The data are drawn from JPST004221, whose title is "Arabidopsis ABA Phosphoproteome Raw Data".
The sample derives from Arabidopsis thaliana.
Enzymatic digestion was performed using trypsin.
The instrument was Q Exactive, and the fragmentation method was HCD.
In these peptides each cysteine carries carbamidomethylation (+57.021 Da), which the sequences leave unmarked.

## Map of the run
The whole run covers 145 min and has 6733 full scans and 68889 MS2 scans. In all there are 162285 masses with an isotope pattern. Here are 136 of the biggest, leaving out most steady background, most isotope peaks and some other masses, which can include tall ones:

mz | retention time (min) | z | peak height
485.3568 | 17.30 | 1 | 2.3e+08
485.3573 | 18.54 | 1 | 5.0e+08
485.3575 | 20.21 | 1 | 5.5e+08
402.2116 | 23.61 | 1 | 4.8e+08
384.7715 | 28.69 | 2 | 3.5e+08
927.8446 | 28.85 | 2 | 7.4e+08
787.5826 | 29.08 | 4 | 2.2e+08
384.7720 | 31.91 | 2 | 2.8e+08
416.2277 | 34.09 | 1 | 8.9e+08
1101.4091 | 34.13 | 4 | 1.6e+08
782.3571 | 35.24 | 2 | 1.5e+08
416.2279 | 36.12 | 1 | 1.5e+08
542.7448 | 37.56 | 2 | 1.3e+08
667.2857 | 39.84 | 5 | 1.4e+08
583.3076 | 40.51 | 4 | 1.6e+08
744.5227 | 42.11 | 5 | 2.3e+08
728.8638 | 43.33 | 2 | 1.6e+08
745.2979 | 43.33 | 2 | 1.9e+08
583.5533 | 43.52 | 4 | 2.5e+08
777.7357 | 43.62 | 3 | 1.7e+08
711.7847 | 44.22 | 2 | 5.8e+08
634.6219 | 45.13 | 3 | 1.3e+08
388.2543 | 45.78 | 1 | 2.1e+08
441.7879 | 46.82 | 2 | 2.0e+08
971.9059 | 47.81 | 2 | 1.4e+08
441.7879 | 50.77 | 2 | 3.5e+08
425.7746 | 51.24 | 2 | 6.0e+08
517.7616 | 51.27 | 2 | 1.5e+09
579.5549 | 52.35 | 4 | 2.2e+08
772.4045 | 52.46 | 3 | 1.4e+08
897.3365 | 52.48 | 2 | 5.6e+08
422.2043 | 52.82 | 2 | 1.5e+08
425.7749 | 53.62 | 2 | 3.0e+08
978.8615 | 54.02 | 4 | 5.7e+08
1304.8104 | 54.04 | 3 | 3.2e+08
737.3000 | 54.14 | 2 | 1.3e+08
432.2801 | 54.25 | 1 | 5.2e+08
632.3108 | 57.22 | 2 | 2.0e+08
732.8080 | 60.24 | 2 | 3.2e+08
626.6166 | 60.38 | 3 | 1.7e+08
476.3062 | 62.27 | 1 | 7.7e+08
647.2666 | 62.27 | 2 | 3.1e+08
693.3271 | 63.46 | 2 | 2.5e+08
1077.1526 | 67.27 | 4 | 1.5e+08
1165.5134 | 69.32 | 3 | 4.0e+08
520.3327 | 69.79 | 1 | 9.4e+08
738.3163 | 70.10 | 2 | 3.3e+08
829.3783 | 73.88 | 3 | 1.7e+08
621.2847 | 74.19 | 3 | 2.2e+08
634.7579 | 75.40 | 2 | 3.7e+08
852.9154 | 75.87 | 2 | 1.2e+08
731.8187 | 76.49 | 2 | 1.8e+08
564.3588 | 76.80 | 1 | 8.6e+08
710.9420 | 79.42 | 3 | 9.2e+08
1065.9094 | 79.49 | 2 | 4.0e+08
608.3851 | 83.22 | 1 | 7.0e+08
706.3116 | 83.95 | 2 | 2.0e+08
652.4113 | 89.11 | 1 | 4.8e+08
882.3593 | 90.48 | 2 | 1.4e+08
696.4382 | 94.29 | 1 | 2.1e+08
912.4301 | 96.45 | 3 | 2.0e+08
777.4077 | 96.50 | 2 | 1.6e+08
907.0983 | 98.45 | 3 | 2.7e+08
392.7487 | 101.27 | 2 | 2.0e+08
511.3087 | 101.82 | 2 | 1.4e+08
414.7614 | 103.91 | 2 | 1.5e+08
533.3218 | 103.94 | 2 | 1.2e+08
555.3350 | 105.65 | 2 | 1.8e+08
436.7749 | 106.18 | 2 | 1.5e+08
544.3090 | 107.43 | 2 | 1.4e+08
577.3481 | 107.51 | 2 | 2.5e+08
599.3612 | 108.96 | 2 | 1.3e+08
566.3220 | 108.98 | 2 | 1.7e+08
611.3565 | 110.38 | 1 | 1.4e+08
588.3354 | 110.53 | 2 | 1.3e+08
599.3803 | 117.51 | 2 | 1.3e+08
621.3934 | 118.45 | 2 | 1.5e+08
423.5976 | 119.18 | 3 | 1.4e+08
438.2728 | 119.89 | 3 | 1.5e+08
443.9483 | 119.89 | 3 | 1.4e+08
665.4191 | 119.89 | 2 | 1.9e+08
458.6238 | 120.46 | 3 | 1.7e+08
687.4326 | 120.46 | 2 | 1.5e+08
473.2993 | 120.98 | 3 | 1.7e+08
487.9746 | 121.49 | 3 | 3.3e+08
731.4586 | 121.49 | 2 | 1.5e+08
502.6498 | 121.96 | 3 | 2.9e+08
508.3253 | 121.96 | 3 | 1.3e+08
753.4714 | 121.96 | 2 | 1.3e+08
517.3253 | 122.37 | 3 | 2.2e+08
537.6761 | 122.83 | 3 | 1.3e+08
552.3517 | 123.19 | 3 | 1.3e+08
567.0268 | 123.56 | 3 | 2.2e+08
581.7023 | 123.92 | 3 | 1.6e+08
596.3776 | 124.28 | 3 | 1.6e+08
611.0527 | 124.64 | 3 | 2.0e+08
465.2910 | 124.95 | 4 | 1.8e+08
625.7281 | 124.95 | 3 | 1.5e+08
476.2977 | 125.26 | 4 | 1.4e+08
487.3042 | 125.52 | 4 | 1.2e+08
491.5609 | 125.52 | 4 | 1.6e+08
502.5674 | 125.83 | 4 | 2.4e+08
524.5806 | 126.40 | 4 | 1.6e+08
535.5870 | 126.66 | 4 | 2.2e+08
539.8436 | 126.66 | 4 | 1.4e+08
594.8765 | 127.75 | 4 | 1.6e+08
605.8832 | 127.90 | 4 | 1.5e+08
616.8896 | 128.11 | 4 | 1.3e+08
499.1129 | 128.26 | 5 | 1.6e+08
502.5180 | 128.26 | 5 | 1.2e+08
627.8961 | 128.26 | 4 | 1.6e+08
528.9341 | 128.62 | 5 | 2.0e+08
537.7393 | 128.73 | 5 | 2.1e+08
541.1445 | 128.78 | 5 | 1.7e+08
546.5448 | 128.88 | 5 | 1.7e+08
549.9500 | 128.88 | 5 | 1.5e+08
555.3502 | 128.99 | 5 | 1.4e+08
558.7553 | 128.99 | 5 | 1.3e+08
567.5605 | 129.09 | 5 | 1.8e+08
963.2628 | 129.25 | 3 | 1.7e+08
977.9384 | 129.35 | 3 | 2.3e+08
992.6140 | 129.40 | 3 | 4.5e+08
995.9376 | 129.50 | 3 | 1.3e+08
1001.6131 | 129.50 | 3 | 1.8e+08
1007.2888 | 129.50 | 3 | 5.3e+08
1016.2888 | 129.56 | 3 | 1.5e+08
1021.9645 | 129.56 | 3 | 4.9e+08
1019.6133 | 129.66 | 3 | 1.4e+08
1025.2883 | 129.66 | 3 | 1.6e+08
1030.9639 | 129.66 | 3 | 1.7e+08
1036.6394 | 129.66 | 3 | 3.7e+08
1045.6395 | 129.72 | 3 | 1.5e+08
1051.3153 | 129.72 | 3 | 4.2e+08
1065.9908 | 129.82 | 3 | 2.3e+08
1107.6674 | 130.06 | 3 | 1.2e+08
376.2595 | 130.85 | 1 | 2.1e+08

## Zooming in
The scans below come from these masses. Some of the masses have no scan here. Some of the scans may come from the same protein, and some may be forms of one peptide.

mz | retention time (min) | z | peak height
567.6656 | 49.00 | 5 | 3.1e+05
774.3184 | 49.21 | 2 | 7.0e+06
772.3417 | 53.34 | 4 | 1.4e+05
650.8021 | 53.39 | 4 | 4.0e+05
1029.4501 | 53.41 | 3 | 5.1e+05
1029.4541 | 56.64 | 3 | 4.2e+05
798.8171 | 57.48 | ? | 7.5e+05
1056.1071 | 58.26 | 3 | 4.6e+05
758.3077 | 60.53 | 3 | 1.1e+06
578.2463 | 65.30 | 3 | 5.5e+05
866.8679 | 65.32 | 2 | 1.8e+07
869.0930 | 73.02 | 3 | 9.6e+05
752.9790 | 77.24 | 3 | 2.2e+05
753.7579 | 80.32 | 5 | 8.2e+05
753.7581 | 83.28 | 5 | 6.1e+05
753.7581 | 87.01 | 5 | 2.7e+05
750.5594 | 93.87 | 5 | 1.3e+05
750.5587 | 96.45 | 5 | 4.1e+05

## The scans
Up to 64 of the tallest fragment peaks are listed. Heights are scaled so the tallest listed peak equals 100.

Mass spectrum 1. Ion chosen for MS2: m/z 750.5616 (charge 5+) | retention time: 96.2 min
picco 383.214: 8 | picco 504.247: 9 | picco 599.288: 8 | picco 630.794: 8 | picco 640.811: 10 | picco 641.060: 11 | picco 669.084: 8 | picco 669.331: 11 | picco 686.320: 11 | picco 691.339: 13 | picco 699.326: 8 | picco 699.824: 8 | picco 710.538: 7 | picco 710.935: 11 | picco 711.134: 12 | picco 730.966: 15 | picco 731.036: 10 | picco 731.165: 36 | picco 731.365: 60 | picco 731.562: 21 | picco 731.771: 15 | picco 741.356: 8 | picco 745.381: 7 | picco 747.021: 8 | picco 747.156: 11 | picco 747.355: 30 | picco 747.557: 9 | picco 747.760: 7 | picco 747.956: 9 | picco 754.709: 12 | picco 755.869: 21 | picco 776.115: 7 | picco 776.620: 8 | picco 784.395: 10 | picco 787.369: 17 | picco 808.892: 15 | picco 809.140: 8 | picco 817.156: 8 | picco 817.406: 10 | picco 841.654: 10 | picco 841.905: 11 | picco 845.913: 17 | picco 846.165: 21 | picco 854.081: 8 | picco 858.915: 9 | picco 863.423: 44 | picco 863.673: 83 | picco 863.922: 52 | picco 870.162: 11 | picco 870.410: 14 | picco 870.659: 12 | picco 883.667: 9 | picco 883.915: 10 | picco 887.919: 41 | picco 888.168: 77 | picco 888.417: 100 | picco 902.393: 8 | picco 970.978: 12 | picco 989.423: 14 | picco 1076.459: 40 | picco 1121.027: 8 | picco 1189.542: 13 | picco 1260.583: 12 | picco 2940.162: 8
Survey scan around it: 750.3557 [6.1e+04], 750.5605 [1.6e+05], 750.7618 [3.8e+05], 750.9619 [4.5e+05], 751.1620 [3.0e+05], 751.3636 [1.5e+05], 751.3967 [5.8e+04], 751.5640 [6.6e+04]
Best match: S(ph)IADMIQRPHSAGNRPIAQDIHAISSDTSSEHAR (medium, 80%) or SIADMIQRPHS(ph)AGNRPIAQDIHAISSDTSSEHAR (very low, 10%)
Positional isomers that this scan does not fully resolve.
Peak assignments for the leading candidate: 383.214: y3, 504.247: y14^3, 599.288: y5, 630.794: y12^2, 686.320: y6, 699.326: y13^2, 699.824: y13^2 13C, 730.966: prec-98^5, 731.036: y20^3, 731.165: prec-98^5 13C, 731.365: prec-98^5 13C2, 731.562: prec-98^5 13C3, 741.356: b7-98, 747.021: b20^3, 747.156: prec-17^5, 747.355: y14-17^2, 755.869: y14^2, 787.369: y7, 854.081: b23^3, 902.393: y8, 989.423: y9, 1076.459: y10, 1189.542: y11, 1260.583: y12

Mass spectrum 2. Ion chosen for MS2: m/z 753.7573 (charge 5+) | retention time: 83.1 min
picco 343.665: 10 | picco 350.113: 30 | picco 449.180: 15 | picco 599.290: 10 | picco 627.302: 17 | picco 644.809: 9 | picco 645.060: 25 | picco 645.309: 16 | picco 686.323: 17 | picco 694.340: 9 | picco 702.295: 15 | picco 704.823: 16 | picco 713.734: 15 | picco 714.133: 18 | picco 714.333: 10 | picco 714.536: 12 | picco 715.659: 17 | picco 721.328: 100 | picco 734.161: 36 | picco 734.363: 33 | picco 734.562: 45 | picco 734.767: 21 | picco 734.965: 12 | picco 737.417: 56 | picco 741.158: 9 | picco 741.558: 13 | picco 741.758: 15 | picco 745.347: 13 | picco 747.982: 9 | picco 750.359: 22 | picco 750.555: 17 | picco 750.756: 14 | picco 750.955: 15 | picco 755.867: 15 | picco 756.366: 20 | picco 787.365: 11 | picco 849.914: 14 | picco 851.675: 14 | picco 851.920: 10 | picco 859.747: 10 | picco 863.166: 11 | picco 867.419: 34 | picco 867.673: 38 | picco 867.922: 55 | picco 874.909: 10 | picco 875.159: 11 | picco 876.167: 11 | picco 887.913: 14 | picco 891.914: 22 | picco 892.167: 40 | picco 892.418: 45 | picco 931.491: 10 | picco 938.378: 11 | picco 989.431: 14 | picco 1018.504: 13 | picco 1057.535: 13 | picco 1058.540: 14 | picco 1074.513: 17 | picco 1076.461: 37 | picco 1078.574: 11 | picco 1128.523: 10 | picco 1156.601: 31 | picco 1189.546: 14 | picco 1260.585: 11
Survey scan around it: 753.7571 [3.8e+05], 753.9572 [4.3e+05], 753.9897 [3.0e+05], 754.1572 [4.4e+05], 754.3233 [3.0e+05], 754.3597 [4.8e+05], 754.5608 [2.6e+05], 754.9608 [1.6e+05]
Best match: S(ph)IADM(ox)IQRPHSAGNRPIAQDIHAISSDTSSEHAR (low, 55%) or SIADM(ox)IQRPHS(ph)AGNRPIAQDIHAISSDTSSEHAR (very low, 5%) or something unlisted (low, 40%)
Positional isomers that this scan does not fully resolve.
Peak assignments for the leading candidate: 343.665: y6^2, 599.290: y5, 686.323: y6, 734.161: prec-98^5, 734.363: prec-98^5 13C, 734.562: prec-98^5 13C2, 734.767: prec-98^5 13C3, 750.359: prec-17^5, 750.555: prec-17^5 13C, 750.756: prec-17^5 13C2, 750.955: prec-17^5 13C3, 755.867: y14^2, 756.366: y14^2 13C, 787.365: y7, 989.431: y9, 1076.461: y10, 1189.546: y11, 1260.585: y12

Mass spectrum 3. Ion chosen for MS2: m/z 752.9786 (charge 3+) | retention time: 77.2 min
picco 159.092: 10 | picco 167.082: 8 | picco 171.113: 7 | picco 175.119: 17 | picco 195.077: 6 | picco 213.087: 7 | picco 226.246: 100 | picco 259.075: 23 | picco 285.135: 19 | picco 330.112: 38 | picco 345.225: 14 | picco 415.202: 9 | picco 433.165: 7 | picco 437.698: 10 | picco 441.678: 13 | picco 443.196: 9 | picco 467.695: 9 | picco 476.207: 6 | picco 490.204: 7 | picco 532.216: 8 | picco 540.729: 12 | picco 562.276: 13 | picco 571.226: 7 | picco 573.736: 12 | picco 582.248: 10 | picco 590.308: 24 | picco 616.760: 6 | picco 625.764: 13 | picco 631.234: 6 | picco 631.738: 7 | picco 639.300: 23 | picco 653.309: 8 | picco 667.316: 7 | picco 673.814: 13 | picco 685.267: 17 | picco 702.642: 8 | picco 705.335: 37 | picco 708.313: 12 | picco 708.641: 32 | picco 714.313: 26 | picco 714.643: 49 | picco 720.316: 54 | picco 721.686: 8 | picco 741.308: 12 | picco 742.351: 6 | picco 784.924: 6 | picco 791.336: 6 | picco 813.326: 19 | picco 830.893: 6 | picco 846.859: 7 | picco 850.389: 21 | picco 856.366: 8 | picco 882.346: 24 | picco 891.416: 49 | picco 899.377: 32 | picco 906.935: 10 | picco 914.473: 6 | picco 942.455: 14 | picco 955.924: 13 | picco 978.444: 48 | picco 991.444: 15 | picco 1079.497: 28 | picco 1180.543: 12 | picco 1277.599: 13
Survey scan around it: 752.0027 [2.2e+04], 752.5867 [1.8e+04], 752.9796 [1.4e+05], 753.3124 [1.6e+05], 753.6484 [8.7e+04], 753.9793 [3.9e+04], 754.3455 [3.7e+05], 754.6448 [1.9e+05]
Best match: HFGDNNQS(ph)PTTSWDNMGIR (high, 99%)
Peak assignments: 159.092: imm(W), 171.113: int GI, 175.119: y1, 285.135: b2, 345.225: y3, 437.698: y7-17^2, 441.678: b8-98^2, 490.204: b9-98^2, 540.729: b10-98^2, 571.226: b5, 590.308: y5, 631.234: b11-18^2, 631.738: b11-18^2 13C, 639.300: y11^2, 673.814: y12-98^2, 685.267: b6, 705.335: y6, 720.316: prec-98^3, 813.326: b7, 882.346: b8-98, 891.416: y7, 978.444: y8, 1079.497: y9, 1180.543: y10, 1277.599: y11

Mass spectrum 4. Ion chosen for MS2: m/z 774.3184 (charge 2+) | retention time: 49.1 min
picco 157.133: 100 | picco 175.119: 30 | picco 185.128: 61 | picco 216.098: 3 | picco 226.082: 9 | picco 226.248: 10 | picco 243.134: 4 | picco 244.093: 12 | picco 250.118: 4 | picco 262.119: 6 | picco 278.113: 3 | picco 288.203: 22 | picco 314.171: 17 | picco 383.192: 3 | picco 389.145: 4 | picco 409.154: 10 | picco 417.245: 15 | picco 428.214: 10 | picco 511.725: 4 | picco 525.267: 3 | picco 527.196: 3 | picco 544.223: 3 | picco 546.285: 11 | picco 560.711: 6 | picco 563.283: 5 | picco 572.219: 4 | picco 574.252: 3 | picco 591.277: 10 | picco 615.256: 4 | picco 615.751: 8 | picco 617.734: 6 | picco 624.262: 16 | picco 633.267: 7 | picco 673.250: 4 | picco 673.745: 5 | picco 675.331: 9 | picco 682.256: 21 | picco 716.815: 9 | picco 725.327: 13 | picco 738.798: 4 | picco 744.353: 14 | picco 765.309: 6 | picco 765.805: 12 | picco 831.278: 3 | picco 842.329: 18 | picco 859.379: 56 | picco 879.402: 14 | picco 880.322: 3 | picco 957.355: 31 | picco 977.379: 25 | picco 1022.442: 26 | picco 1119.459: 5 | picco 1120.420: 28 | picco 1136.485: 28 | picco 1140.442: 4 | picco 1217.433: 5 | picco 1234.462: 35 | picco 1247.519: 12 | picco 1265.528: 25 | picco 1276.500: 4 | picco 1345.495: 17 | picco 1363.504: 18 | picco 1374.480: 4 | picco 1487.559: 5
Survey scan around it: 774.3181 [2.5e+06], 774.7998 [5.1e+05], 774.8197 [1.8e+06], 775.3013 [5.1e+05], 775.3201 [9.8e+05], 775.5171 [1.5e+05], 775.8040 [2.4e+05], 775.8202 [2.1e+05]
Best match: AIENYDS(ph)EEEIR (high, 99%)
Peak assignments: 157.133: a2, 175.119: y1, 185.128: b2, 216.098: int EN-28, 226.082: int EN-18, 243.134: int IE, 244.093: int EN, 250.118: int NY-28, 278.113: int NY, 288.203: y2, 314.171: b3, 417.245: y3, 428.214: b4, 511.725: y8-98^2, 546.285: y4, 560.711: y8^2, 563.283: a5, 574.252: b5-17, 591.277: b5, 617.734: y9^2, 633.267: y10-98^2, 673.250: y10-18^2, 673.745: y10-17^2, 675.331: y5, 682.256: y10^2, 725.327: prec-98^2, 738.798: y11^2, 744.353: y6-98, 765.309: prec-18^2, 765.805: prec-17^2, 842.329: y6, 859.379: y7-98, 957.355: y7, 1022.442: y8-98, 1120.420: y8, 1136.485: y9-98, 1217.433: y9-17, 1234.462: y9, 1265.528: y10-98, 1345.495: y10-18, 1363.504: y10

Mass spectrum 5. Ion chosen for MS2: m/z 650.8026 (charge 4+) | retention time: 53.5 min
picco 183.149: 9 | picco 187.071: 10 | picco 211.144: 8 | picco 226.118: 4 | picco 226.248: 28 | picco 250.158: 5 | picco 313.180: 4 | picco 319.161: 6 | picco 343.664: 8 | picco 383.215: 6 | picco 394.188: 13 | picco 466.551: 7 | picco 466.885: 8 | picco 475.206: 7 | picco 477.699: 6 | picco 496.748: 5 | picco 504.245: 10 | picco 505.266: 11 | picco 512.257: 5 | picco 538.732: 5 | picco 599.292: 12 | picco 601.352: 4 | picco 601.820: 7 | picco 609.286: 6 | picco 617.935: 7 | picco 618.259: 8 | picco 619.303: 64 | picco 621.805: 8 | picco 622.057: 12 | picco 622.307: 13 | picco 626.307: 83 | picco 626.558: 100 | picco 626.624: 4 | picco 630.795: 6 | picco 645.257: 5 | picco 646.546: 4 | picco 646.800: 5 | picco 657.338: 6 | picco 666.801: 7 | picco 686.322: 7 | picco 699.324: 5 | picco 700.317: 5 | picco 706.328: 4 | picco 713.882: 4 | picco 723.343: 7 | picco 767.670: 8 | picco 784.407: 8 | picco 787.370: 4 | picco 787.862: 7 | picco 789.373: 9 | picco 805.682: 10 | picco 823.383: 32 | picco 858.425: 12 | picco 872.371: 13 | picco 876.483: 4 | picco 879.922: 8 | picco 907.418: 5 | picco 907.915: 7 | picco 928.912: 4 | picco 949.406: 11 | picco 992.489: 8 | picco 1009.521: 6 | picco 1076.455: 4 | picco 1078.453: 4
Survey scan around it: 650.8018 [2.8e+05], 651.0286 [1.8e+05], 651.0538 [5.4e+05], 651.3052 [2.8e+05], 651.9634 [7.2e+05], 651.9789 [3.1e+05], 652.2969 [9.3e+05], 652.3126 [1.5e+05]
Best match: S(ph)AGNRPIAQDIHAISSDTSSEHAR (fairly high, 90%)
Peak assignments: 343.664: y6^2, 383.215: y3, 394.188: y7^2, 466.551: y13^3, 466.885: y13^3 13C, 496.748: b10-98^2, 504.245: y14^3, 512.257: y4, 538.732: y10^2, 599.292: y5, 626.307: prec-98^4, 626.558: prec-98^4 13C, 630.795: y12^2, 645.257: b6-18, 646.546: prec-17^4, 646.800: prec-17^4 13C, 657.338: b13-98^2, 686.322: y6, 699.324: y13^2, 706.328: b13^2, 713.882: b14-98^2, 787.370: y7, 858.425: b17-98^2, 907.418: b17^2, 907.915: b17^2 13C, 992.489: b10-98, 1076.455: y10

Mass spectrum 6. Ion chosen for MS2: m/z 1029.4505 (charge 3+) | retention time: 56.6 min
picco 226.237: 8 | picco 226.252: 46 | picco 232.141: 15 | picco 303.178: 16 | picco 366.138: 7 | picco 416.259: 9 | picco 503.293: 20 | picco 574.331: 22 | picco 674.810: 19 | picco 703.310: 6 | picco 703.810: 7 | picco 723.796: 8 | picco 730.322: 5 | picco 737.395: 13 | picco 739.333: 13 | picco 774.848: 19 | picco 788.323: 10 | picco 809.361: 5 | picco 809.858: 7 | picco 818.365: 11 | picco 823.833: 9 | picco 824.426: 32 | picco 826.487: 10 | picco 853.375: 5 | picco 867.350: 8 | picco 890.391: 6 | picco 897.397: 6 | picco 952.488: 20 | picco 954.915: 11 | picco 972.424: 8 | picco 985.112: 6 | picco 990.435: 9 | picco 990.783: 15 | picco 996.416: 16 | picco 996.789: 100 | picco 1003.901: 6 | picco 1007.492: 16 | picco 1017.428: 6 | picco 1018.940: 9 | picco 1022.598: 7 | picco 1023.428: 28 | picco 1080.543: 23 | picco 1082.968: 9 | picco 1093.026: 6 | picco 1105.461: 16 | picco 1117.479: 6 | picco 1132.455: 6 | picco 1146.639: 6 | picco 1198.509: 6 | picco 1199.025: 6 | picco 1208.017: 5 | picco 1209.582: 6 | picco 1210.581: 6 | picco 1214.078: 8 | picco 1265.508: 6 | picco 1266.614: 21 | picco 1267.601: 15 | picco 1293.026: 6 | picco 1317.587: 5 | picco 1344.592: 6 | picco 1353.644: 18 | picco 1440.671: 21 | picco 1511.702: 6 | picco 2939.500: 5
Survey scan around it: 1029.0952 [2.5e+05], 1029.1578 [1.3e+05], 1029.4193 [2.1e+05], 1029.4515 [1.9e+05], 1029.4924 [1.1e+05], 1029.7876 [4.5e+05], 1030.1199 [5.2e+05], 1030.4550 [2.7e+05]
Best match: TALS(ph)THREEPEDEASSGEQQSYASLAGR (medium, 75%) or T(ph)ALSTHREEPEDEASSGEQQSYASLAGR (very low, 20%)
Positional isomers that this scan does not fully resolve.
Peak assignments for the leading candidate: 232.141: y2, 303.178: y3, 416.259: y4, 503.293: y5, 574.331: y6, 674.810: b12-98^2, 723.796: b12^2, 737.395: y7, 739.333: b13-98^2, 774.848: b14-98^2, 788.323: b13^2, 818.365: b15-98^2, 823.833: b14^2, 824.426: y8, 867.350: b15^2, 890.391: b17-98^2, 952.488: y9, 954.915: b18-98^2, 996.789: prec-98^3, 1003.901: b18^2, 1007.492: b9-98, 1018.940: b19-98^2, 1023.428: prec-18^3, 1080.543: y10, 1082.968: b20-98^2, 1105.461: b9, 1208.017: b22-98^2, 1209.582: y11, 1210.581: y11 13C, 1266.614: y12, 1317.587: y24^2, 1353.644: y13, 1440.671: y14, 1511.702: y15

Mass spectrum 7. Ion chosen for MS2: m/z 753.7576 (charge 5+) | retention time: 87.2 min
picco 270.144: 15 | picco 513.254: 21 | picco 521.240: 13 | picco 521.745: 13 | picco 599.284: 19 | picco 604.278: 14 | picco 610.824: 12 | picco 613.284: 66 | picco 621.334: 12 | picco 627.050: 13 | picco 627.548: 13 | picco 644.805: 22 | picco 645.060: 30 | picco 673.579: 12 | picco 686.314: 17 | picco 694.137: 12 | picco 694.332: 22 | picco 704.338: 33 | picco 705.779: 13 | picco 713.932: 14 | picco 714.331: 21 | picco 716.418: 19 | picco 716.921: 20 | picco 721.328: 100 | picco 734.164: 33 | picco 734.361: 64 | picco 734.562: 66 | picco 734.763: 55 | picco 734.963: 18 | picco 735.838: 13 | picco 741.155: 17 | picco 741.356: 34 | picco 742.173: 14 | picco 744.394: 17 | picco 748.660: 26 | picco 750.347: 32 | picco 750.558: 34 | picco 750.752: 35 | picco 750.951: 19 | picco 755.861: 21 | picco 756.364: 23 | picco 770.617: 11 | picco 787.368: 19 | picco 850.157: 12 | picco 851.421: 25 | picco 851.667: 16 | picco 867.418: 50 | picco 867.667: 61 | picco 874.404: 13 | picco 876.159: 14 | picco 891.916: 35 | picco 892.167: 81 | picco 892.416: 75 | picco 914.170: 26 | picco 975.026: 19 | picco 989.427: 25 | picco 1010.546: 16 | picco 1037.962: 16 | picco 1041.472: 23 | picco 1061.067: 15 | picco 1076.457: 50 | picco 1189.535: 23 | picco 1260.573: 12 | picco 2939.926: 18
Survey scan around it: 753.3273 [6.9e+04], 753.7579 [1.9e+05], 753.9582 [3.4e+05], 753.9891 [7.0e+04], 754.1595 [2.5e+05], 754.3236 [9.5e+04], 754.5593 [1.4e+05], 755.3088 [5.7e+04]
Compared with scan 5, the neutral mass is about 1164.57 Da heavier. Shared peaks include scan 5's y5, y6, y7 and y10.
Best match: S(ph)IADM(ox)IQRPHSAGNRPIAQDIHAISSDTSSEHAR (low, 55%) or SIADM(ox)IQRPHS(ph)AGNRPIAQDIHAISSDTSSEHAR (very low, 5%) or something unlisted (low, 40%)
Positional isomers that this scan does not fully resolve.
Peak assignments for the leading candidate: 599.284: y5, 686.314: y6, 734.164: prec-98^5, 734.361: prec-98^5 13C, 734.562: prec-98^5 13C2, 734.763: prec-98^5 13C3, 750.347: prec-17^5, 755.861: y14^2, 756.364: y14^2 13C, 787.368: y7, 989.427: y9, 1076.457: y10, 1189.535: y11, 1260.573: y12

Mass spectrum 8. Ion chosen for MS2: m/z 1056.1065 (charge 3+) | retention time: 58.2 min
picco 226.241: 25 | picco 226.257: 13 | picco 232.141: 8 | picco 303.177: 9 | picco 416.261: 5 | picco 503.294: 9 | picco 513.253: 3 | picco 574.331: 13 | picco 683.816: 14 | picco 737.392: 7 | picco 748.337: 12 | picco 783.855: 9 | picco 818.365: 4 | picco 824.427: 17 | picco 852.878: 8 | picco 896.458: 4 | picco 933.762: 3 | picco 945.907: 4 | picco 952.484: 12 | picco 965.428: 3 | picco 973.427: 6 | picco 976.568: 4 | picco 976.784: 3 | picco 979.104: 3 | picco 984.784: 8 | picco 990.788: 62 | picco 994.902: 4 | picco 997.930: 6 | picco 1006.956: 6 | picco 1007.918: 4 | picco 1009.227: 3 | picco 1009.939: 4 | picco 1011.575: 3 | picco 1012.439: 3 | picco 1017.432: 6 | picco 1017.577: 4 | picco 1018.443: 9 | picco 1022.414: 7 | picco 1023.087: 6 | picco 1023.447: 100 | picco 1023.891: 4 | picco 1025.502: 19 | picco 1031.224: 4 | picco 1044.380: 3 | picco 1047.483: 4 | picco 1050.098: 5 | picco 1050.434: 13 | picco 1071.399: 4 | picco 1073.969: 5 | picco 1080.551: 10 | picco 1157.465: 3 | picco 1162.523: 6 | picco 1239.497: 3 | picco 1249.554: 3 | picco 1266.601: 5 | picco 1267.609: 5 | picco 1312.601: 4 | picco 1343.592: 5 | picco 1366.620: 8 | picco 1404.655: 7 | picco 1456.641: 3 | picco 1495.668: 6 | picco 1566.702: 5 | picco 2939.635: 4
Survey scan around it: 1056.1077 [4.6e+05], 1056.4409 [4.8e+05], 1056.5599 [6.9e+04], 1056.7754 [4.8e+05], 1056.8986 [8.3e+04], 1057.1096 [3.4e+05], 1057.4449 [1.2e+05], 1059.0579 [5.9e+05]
Best match: TALSTHREEPEDEAS(ph)S(ph)GEQQSYASLAGR (high, 99%)
Peak assignments: 232.141: y2, 303.177: y3, 416.261: y4, 503.294: y5, 513.253: b9^2, 574.331: y6, 683.816: b12^2, 737.392: y7, 748.337: b13^2, 783.855: b14^2, 818.365: b15-98^2, 824.427: y8, 896.458: b8, 952.484: y9, 994.902: b18-98^2, 1022.414: y19-98^2, 1023.447: prec-98^3, 1025.502: b9, 1050.098: prec-18^3, 1050.434: prec-17^3, 1071.399: y19^2, 1080.551: y10, 1266.601: y12, 1267.609: y12 13C, 1366.620: b12, 1495.668: b13, 1566.702: b14

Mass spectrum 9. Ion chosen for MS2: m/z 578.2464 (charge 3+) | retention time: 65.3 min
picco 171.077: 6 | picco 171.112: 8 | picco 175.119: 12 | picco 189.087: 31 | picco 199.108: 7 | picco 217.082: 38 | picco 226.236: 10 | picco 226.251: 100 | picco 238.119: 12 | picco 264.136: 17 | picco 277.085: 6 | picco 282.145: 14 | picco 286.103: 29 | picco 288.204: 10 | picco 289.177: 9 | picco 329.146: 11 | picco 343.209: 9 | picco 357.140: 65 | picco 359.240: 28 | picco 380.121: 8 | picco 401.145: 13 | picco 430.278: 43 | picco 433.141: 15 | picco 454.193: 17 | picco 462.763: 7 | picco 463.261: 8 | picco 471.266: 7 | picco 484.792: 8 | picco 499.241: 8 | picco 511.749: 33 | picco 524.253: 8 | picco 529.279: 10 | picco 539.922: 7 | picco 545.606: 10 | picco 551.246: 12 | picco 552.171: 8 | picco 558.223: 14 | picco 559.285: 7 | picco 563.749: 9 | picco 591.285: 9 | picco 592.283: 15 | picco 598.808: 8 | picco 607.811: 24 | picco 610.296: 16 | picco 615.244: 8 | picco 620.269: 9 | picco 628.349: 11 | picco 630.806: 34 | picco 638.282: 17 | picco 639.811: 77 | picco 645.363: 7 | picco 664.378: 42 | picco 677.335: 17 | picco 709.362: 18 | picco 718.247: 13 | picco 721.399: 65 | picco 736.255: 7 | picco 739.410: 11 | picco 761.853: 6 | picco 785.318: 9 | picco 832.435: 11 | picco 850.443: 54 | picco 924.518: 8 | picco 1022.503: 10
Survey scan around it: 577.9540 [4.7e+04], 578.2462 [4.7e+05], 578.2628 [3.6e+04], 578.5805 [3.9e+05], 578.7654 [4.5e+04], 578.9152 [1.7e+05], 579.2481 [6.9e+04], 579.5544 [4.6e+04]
Best match: SES(ph)APPSM(ox)EGSFAALR (medium, 80%) or S(ph)ESAPPSM(ox)EGSFAALR (very low, 20%)
Positional isomers that this scan does not fully resolve.
Peak assignments for the leading candidate: 175.119: y1, 189.087: a2, 217.082: b2, 264.136: int PPS-18, 277.085: int M(ox)E, 282.145: int PPS, 286.103: b3-98, 288.204: y2, 289.177: y5^2, 357.140: b4-98, 359.240: y3, 430.278: y4, 454.193: b5-98, 499.241: y9^2, 551.246: b6-98, 552.171: b5, 558.223: int PPSM(ox)E, 559.285: y11-64^2, 591.285: y11^2, 607.811: y12-64^2, 615.244: int PPSM(ox)EG, 630.806: y12-18^2, 638.282: b7-98, 639.811: y12^2, 664.378: y6, 718.247: b7-18, 721.399: y7, 736.255: b7, 785.318: b8-98, 832.435: y8-18, 850.443: y8

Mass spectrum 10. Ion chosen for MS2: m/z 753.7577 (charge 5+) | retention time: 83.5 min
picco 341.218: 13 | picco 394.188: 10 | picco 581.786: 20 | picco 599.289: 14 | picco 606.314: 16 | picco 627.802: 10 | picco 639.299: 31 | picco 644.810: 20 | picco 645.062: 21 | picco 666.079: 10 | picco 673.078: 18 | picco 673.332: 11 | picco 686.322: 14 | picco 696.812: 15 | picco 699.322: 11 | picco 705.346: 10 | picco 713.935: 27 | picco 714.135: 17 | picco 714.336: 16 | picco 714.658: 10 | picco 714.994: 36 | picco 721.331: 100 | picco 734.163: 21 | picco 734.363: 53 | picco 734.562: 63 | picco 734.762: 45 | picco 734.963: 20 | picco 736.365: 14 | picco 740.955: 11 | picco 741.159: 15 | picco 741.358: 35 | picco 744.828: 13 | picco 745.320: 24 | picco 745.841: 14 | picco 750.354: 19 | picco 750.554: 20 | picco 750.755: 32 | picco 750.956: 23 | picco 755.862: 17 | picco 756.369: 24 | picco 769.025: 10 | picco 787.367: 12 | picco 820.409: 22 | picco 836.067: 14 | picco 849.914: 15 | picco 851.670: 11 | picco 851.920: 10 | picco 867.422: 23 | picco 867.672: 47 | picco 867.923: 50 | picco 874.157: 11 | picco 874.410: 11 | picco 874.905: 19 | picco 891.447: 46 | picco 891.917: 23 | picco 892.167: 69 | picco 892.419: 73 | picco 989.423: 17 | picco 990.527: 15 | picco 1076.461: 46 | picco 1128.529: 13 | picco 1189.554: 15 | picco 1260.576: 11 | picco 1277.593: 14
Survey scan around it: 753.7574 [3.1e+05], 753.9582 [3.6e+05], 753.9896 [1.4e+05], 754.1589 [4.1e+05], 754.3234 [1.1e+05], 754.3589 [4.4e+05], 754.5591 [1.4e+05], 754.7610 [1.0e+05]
Against scan 5, this peptide measures about 1164.57 Da heavier. Shared peaks include scan 5's y5, y6, y7, y7^2, y10 and y13^2.
Best match: S(ph)IADM(ox)IQRPHSAGNRPIAQDIHAISSDTSSEHAR (medium, 80%) or SIADM(ox)IQRPHS(ph)AGNRPIAQDIHAISSDTSSEHAR (very low, 10%)
Positional isomers that this scan does not fully resolve.
Peak assignments for the leading candidate: 394.188: y7^2, 599.289: y5, 686.322: y6, 699.322: y13^2, 734.163: prec-98^5, 734.363: prec-98^5 13C, 734.562: prec-98^5 13C2, 734.762: prec-98^5 13C3, 740.955: prec-64^5, 741.159: prec-64^5 13C, 741.358: prec-64^5 13C2, 750.354: prec-17^5, 750.554: prec-17^5 13C, 750.755: prec-17^5 13C2, 750.956: prec-17^5 13C3, 755.862: y14^2, 756.369: y14^2 13C, 787.367: y7, 989.423: y9, 1076.461: y10, 1189.554: y11, 1260.576: y12

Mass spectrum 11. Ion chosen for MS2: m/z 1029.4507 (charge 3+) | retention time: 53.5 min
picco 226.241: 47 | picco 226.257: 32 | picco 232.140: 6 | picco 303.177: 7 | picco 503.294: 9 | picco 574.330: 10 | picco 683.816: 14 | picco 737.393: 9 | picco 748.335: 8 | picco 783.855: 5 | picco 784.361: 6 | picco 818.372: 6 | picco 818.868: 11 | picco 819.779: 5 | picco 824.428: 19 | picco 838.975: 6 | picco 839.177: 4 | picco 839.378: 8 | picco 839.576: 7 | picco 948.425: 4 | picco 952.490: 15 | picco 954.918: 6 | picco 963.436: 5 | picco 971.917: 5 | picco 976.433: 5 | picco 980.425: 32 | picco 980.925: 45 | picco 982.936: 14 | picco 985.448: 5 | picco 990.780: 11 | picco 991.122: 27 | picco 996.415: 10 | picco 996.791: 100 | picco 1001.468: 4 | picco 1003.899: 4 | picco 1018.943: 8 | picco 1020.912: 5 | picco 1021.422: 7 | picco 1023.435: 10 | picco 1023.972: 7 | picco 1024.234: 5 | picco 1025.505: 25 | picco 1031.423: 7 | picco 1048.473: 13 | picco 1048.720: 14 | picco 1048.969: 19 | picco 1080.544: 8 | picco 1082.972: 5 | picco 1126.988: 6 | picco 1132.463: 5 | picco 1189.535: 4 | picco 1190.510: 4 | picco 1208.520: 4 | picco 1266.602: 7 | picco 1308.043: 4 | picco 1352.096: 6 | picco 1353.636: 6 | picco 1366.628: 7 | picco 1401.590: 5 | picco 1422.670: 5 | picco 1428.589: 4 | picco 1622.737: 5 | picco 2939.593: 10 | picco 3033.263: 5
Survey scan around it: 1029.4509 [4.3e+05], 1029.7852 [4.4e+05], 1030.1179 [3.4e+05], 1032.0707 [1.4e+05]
Compared with scan 8, the neutral mass is about 79.97 Da lighter. Recurring here: that scan's y3, y5, y6, y7, y8, y9, y10 and y12. Moved by the same mass, divided by the ion's charge: scan 8's y19^2 to 1031.423.
Best match: TALSTHREEPEDEAS(ph)SGEQQSYASLAGR (fairly high, 95%)
Peak assignments: 232.140: y2, 303.177: y3, 503.294: y5, 574.330: y6, 683.816: b12^2, 737.393: y7, 748.335: b13^2, 783.855: b14^2, 784.361: b14^2 13C, 818.372: b15-98^2, 824.428: y8, 952.490: y9, 954.918: b18-98^2, 996.791: prec-98^3, 1003.899: b18^2, 1018.943: b19-98^2, 1025.505: b9, 1031.423: y19^2, 1080.544: y10, 1082.972: b20-98^2, 1189.535: y22-98^2, 1266.602: y12, 1352.096: y25-98^2, 1353.636: y13, 1366.628: b12, 1422.670: y14-98, 1622.737: y16-98

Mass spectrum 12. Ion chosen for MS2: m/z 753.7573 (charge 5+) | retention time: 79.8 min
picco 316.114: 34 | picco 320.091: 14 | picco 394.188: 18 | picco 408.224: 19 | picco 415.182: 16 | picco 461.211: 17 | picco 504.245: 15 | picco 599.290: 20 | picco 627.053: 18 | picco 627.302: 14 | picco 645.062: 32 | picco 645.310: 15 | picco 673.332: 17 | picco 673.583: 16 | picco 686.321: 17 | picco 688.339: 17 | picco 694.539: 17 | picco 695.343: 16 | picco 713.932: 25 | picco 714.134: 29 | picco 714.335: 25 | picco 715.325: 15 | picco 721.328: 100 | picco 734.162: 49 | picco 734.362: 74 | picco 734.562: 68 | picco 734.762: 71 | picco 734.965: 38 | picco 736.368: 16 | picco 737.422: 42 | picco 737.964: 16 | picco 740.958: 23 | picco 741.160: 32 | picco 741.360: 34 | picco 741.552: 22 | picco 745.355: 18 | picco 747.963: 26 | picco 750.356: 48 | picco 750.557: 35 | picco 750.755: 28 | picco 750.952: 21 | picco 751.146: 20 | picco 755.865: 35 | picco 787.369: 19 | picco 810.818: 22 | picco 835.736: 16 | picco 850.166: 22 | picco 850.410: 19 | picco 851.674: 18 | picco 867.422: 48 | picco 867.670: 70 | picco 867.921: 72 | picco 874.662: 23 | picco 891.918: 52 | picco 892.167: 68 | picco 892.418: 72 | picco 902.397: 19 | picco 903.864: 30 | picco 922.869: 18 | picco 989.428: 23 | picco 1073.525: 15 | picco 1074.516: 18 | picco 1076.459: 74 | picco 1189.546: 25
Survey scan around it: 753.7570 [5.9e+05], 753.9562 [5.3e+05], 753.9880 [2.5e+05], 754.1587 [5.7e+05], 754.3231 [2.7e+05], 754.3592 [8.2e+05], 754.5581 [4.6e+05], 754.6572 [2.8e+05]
Relative to scan 5, this peptide measures about 1164.57 Da heavier. Shared peaks include that scan's y5, y6, y7, y7^2, y10 and y14^3.
Best match: S(ph)IADM(ox)IQRPHSAGNRPIAQDIHAISSDTSSEHAR (medium, 80%) or SIADM(ox)IQRPHS(ph)AGNRPIAQDIHAISSDTSSEHAR (very low, 10%)
Positional isomers that this scan does not fully resolve.
Peak assignments for the leading candidate: 394.188: y7^2, 504.245: y14^3, 599.290: y5, 686.321: y6, 734.162: prec-98^5, 734.362: prec-98^5 13C, 734.562: prec-98^5 13C2, 734.762: prec-98^5 13C3, 740.958: prec-64^5, 741.160: prec-64^5 13C, 741.360: prec-64^5 13C2, 750.356: prec-17^5, 750.557: prec-17^5 13C, 750.755: prec-17^5 13C2, 750.952: prec-17^5 13C3, 755.865: y14^2, 787.369: y7, 835.736: b22^3, 902.397: y8, 989.428: y9, 1076.459: y10, 1189.546: y11

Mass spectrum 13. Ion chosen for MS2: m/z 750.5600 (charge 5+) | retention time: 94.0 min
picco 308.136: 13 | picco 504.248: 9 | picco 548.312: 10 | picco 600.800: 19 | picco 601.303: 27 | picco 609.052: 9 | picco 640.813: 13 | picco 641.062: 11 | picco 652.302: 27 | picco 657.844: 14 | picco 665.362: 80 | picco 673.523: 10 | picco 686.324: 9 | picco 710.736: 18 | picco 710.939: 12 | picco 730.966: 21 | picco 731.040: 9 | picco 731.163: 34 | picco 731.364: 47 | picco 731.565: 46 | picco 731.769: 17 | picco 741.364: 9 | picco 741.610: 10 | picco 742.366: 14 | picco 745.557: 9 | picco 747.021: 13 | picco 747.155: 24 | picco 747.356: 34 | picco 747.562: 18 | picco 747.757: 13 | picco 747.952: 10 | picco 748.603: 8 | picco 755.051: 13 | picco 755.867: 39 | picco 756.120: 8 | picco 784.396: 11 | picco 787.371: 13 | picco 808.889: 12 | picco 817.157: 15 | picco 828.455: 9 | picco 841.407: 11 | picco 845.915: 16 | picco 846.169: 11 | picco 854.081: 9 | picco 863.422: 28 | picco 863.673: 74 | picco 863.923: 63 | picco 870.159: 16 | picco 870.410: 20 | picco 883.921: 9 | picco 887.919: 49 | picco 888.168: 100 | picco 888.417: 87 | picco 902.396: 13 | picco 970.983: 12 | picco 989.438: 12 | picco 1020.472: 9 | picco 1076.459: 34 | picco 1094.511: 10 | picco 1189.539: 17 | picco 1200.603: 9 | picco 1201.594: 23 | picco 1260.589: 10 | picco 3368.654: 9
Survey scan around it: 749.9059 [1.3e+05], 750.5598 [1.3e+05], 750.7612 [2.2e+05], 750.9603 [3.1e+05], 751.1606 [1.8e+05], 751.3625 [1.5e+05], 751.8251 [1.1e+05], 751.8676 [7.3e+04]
Compared with scan 5, the neutral mass is about 1148.58 Da heavier. Recurring here: scan 5's y6, y7, y10 and y14^3.
Best match: S(ph)IADMIQRPHSAGNRPIAQDIHAISSDTSSEHAR (fairly high, 85%) or SIADMIQRPHS(ph)AGNRPIAQDIHAISSDTSSEHAR (very low, 5%)
Positional isomers that this scan does not fully resolve.
Peak assignments for the leading candidate: 504.248: y14^3, 686.324: y6, 730.966: prec-98^5, 731.040: y20^3, 731.163: prec-98^5 13C, 731.364: prec-98^5 13C2, 731.565: prec-98^5 13C3, 741.364: b7-98, 747.021: b20^3, 747.155: prec-17^5, 747.356: y14-17^2, 755.867: y14^2, 787.371: y7, 854.081: b23^3, 902.396: y8, 989.438: y9, 1076.459: y10, 1189.539: y11, 1260.589: y12

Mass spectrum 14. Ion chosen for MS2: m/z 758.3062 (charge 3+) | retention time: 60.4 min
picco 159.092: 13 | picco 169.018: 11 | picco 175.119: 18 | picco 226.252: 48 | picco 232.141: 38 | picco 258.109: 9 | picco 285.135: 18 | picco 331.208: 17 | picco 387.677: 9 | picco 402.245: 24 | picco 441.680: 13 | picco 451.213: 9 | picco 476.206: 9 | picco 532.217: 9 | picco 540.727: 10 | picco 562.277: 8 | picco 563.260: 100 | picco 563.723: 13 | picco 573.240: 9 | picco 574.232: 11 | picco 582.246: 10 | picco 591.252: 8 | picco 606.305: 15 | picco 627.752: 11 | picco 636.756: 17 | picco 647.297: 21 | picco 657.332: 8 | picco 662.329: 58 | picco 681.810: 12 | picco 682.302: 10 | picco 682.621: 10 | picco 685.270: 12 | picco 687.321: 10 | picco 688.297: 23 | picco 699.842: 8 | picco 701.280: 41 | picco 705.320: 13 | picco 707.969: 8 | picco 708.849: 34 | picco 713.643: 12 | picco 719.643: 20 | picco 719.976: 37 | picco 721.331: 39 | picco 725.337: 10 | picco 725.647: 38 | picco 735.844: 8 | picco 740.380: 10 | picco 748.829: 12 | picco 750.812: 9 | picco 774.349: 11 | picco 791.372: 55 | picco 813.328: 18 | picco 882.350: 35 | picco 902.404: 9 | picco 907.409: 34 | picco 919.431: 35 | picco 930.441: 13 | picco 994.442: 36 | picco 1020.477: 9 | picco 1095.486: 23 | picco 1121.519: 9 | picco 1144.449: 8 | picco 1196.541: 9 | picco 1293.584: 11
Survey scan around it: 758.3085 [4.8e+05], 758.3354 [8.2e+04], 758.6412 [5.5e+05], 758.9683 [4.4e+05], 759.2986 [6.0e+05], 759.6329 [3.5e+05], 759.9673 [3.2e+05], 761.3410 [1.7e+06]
Compared with scan 3, the neutral mass is about 15.98 Da heavier. Recurring here: scan 3's b2, b6, b7 and y1. Moved by the same mass: that scan's y5 to 606.305, y6 to 721.331, y7 to 907.409, y8 to 994.442, y9 to 1095.486.
Best match: HFGDNNQS(ph)PTTSWDNM(ox)GIR (high, 99%)
Peak assignments: 159.092: imm(W), 175.119: y1, 285.135: b2, 441.680: b8-98^2, 540.727: b10-98^2, 591.252: b11-98^2, 606.305: y5, 647.297: y11^2, 657.332: y6-64, 681.810: y12-98^2, 685.270: b6, 688.297: int PTTSWD, 721.331: y6, 725.647: prec-98^3, 813.328: b7, 882.350: b8-98, 907.409: y7, 930.441: y8-64, 994.442: y8, 1095.486: y9, 1196.541: y10, 1293.584: y11

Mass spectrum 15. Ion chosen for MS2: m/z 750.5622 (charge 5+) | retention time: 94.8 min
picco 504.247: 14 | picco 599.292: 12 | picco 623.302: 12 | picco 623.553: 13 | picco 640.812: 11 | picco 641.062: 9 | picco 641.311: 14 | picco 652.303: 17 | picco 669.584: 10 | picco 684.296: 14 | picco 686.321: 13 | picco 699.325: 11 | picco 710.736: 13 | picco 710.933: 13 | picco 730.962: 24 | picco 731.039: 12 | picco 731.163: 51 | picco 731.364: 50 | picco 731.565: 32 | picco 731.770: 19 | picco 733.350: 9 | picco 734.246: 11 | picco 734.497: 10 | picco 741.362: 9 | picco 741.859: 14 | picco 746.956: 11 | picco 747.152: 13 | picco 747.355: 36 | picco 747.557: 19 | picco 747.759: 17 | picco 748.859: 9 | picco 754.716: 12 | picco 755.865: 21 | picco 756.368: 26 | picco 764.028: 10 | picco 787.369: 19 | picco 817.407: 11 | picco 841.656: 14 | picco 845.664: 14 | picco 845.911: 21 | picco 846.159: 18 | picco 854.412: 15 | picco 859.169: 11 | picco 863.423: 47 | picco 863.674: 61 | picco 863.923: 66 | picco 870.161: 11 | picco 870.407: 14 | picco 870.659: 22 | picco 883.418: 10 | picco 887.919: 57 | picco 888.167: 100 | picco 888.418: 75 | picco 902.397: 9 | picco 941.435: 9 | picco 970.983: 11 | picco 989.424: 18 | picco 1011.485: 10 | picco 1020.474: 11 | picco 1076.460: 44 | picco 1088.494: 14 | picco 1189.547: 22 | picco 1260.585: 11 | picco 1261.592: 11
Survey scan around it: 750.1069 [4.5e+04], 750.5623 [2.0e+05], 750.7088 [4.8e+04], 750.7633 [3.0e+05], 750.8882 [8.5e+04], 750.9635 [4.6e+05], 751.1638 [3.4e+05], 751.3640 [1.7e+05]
Same precursor as scan 13. Recurring here: scan 13's y8, y9, y10, y11, y12, y14^2, y14^3 and y20^3.
Best match: S(ph)IADMIQRPHSAGNRPIAQDIHAISSDTSSEHAR (medium, 80%) or SIADMIQRPHS(ph)AGNRPIAQDIHAISSDTSSEHAR (very low, 5%)
Positional isomers that this scan does not fully resolve.
Peak assignments for the leading candidate: 504.247: y14^3, 599.292: y5, 686.321: y6, 699.325: y13^2, 730.962: prec-98^5, 731.039: y20^3, 731.163: prec-98^5 13C, 731.364: prec-98^5 13C2, 731.565: prec-98^5 13C3, 741.362: b7-98, 746.956: prec-18^5, 747.152: prec-17^5, 747.355: y14-17^2, 755.865: y14^2, 756.368: y14^2 13C, 787.369: y7, 902.397: y8, 989.424: y9, 1076.460: y10, 1189.547: y11, 1260.585: y12, 1261.592: y12 13C

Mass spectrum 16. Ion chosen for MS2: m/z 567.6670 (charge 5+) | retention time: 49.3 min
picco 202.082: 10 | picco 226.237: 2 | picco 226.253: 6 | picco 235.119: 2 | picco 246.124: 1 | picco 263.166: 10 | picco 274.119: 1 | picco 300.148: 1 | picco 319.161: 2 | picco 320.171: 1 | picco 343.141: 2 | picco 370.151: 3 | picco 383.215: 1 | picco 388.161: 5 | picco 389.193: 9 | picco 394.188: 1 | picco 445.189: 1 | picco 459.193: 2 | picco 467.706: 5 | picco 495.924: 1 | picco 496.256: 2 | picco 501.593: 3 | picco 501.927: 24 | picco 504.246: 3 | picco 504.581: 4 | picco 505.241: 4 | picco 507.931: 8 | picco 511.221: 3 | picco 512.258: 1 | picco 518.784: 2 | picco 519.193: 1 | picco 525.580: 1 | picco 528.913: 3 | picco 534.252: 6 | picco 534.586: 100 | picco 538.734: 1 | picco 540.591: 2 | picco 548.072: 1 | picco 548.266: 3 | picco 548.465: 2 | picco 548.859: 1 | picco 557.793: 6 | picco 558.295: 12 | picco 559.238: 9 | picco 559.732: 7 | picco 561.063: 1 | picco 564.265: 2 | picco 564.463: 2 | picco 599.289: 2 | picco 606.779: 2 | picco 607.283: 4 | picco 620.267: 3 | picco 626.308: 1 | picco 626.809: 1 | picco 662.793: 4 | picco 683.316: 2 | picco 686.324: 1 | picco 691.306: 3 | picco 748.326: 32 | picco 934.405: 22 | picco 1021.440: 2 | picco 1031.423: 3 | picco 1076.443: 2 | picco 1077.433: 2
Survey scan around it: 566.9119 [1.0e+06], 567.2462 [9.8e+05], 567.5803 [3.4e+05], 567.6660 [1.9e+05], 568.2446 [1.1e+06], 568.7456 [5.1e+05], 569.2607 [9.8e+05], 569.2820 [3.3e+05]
Against scan 5, the neutral mass is about 234.12 Da heavier. The peaks in common include scan 5's y3, y4, y5, y6, y7^2, y10^2 and y14^3.
Best match: PHS(ph)AGNRPIAQDIHAISSDTSSEHAR (fairly high, 85%) or something unlisted (very low, 15%)
Peak assignments: 235.119: b2, 300.148: y5^2, 383.215: y3, 394.188: y7^2, 504.246: y14^3, 504.581: y14^3 13C, 512.258: y4, 525.580: b14^3, 538.734: y10^2, 548.072: prec-98^5, 564.265: prec-17^5, 564.463: prec-17^5 13C, 599.289: y5, 662.793: b12^2, 683.316: b19^3, 686.324: y6

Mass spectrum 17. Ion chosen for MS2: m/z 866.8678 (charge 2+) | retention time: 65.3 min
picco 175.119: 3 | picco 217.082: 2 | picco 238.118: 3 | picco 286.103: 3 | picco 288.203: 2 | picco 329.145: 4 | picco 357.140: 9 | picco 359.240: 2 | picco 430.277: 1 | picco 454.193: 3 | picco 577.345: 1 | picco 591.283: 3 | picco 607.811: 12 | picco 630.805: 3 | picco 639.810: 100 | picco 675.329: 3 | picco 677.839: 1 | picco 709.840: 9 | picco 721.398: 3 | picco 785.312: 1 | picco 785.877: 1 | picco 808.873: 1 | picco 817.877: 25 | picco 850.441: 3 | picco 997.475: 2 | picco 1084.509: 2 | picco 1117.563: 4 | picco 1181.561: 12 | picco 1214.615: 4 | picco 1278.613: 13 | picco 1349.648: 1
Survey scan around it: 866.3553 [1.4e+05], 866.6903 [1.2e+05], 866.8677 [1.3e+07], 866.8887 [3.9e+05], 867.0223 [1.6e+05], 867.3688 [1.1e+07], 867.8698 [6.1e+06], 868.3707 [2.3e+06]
Best match: SES(ph)APPSM(ox)EGSFAALR (high, 98%)
Peak assignments: 175.119: y1, 217.082: b2, 286.103: b3-98, 288.203: y2, 357.140: b4-98, 359.240: y3, 430.277: y4, 454.193: b5-98, 577.345: y5, 591.283: y11^2, 607.811: y12-64^2, 630.805: y12-18^2, 639.810: y12^2, 675.329: y13^2, 709.840: y14-98^2, 721.398: y7, 785.312: b8-98, 817.877: prec-98^2, 850.441: y8, 997.475: y9, 1084.509: y10, 1117.563: y11-64, 1181.561: y11, 1214.615: y12-64, 1278.613: y12, 1349.648: y13

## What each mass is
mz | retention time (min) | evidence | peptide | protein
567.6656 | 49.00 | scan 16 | PHS(ph)AGNRPIAQDIHAISSDTSSEHAR | APUM5
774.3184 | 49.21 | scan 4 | AIENYDS(ph)EEEIR | APUM5
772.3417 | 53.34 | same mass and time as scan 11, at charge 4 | TALSTHREEPEDEAS(ph)SGEQQSYASLAGR | APUM5
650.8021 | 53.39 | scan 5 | S(ph)AGNRPIAQDIHAISSDTSSEHAR | APUM5
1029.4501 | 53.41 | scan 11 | TALSTHREEPEDEAS(ph)SGEQQSYASLAGR | APUM5
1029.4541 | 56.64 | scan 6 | TALS(ph)THREEPEDEASSGEQQSYASLAGR (site uncertain) | APUM5
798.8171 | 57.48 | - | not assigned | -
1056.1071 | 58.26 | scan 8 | TALSTHREEPEDEAS(ph)S(ph)GEQQSYASLAGR | APUM5
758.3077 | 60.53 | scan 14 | HFGDNNQS(ph)PTTSWDNM(ox)GIR | APUM5
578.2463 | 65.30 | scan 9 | SES(ph)APPSM(ox)EGSFAALR (site uncertain) | APUM5
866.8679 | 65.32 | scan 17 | SES(ph)APPSM(ox)EGSFAALR | APUM5
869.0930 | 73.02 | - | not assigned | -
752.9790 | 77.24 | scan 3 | HFGDNNQS(ph)PTTSWDNMGIR | APUM5
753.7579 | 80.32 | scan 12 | S(ph)IADM(ox)IQRPHSAGNRPIAQDIHAISSDTSSEHAR (site uncertain) | a variant or close relative of APUM5
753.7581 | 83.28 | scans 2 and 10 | S(ph)IADM(ox)IQRPHSAGNRPIAQDIHAISSDTSSEHAR (site uncertain) | a variant or close relative of APUM5
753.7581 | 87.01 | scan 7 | S(ph)IADM(ox)IQRPHSAGNRPIAQDIHAISSDTSSEHAR (uncertain) | a variant or close relative of APUM5, if the peptide is right
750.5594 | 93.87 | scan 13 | S(ph)IADMIQRPHSAGNRPIAQDIHAISSDTSSEHAR (site uncertain) | a variant or close relative of APUM5
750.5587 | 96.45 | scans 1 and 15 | S(ph)IADMIQRPHSAGNRPIAQDIHAISSDTSSEHAR (site uncertain) | a variant or close relative of APUM5

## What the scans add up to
- Scans 1, 3, 4, 5, 6, 8, 9, 10, 11, 12, 13, 14, 15, 16 and 17: 7 peptides of Pumilio homolog 5 (APUM5, Q9LJX4) or of its close relatives. Scans 2 and 7 may belong here too.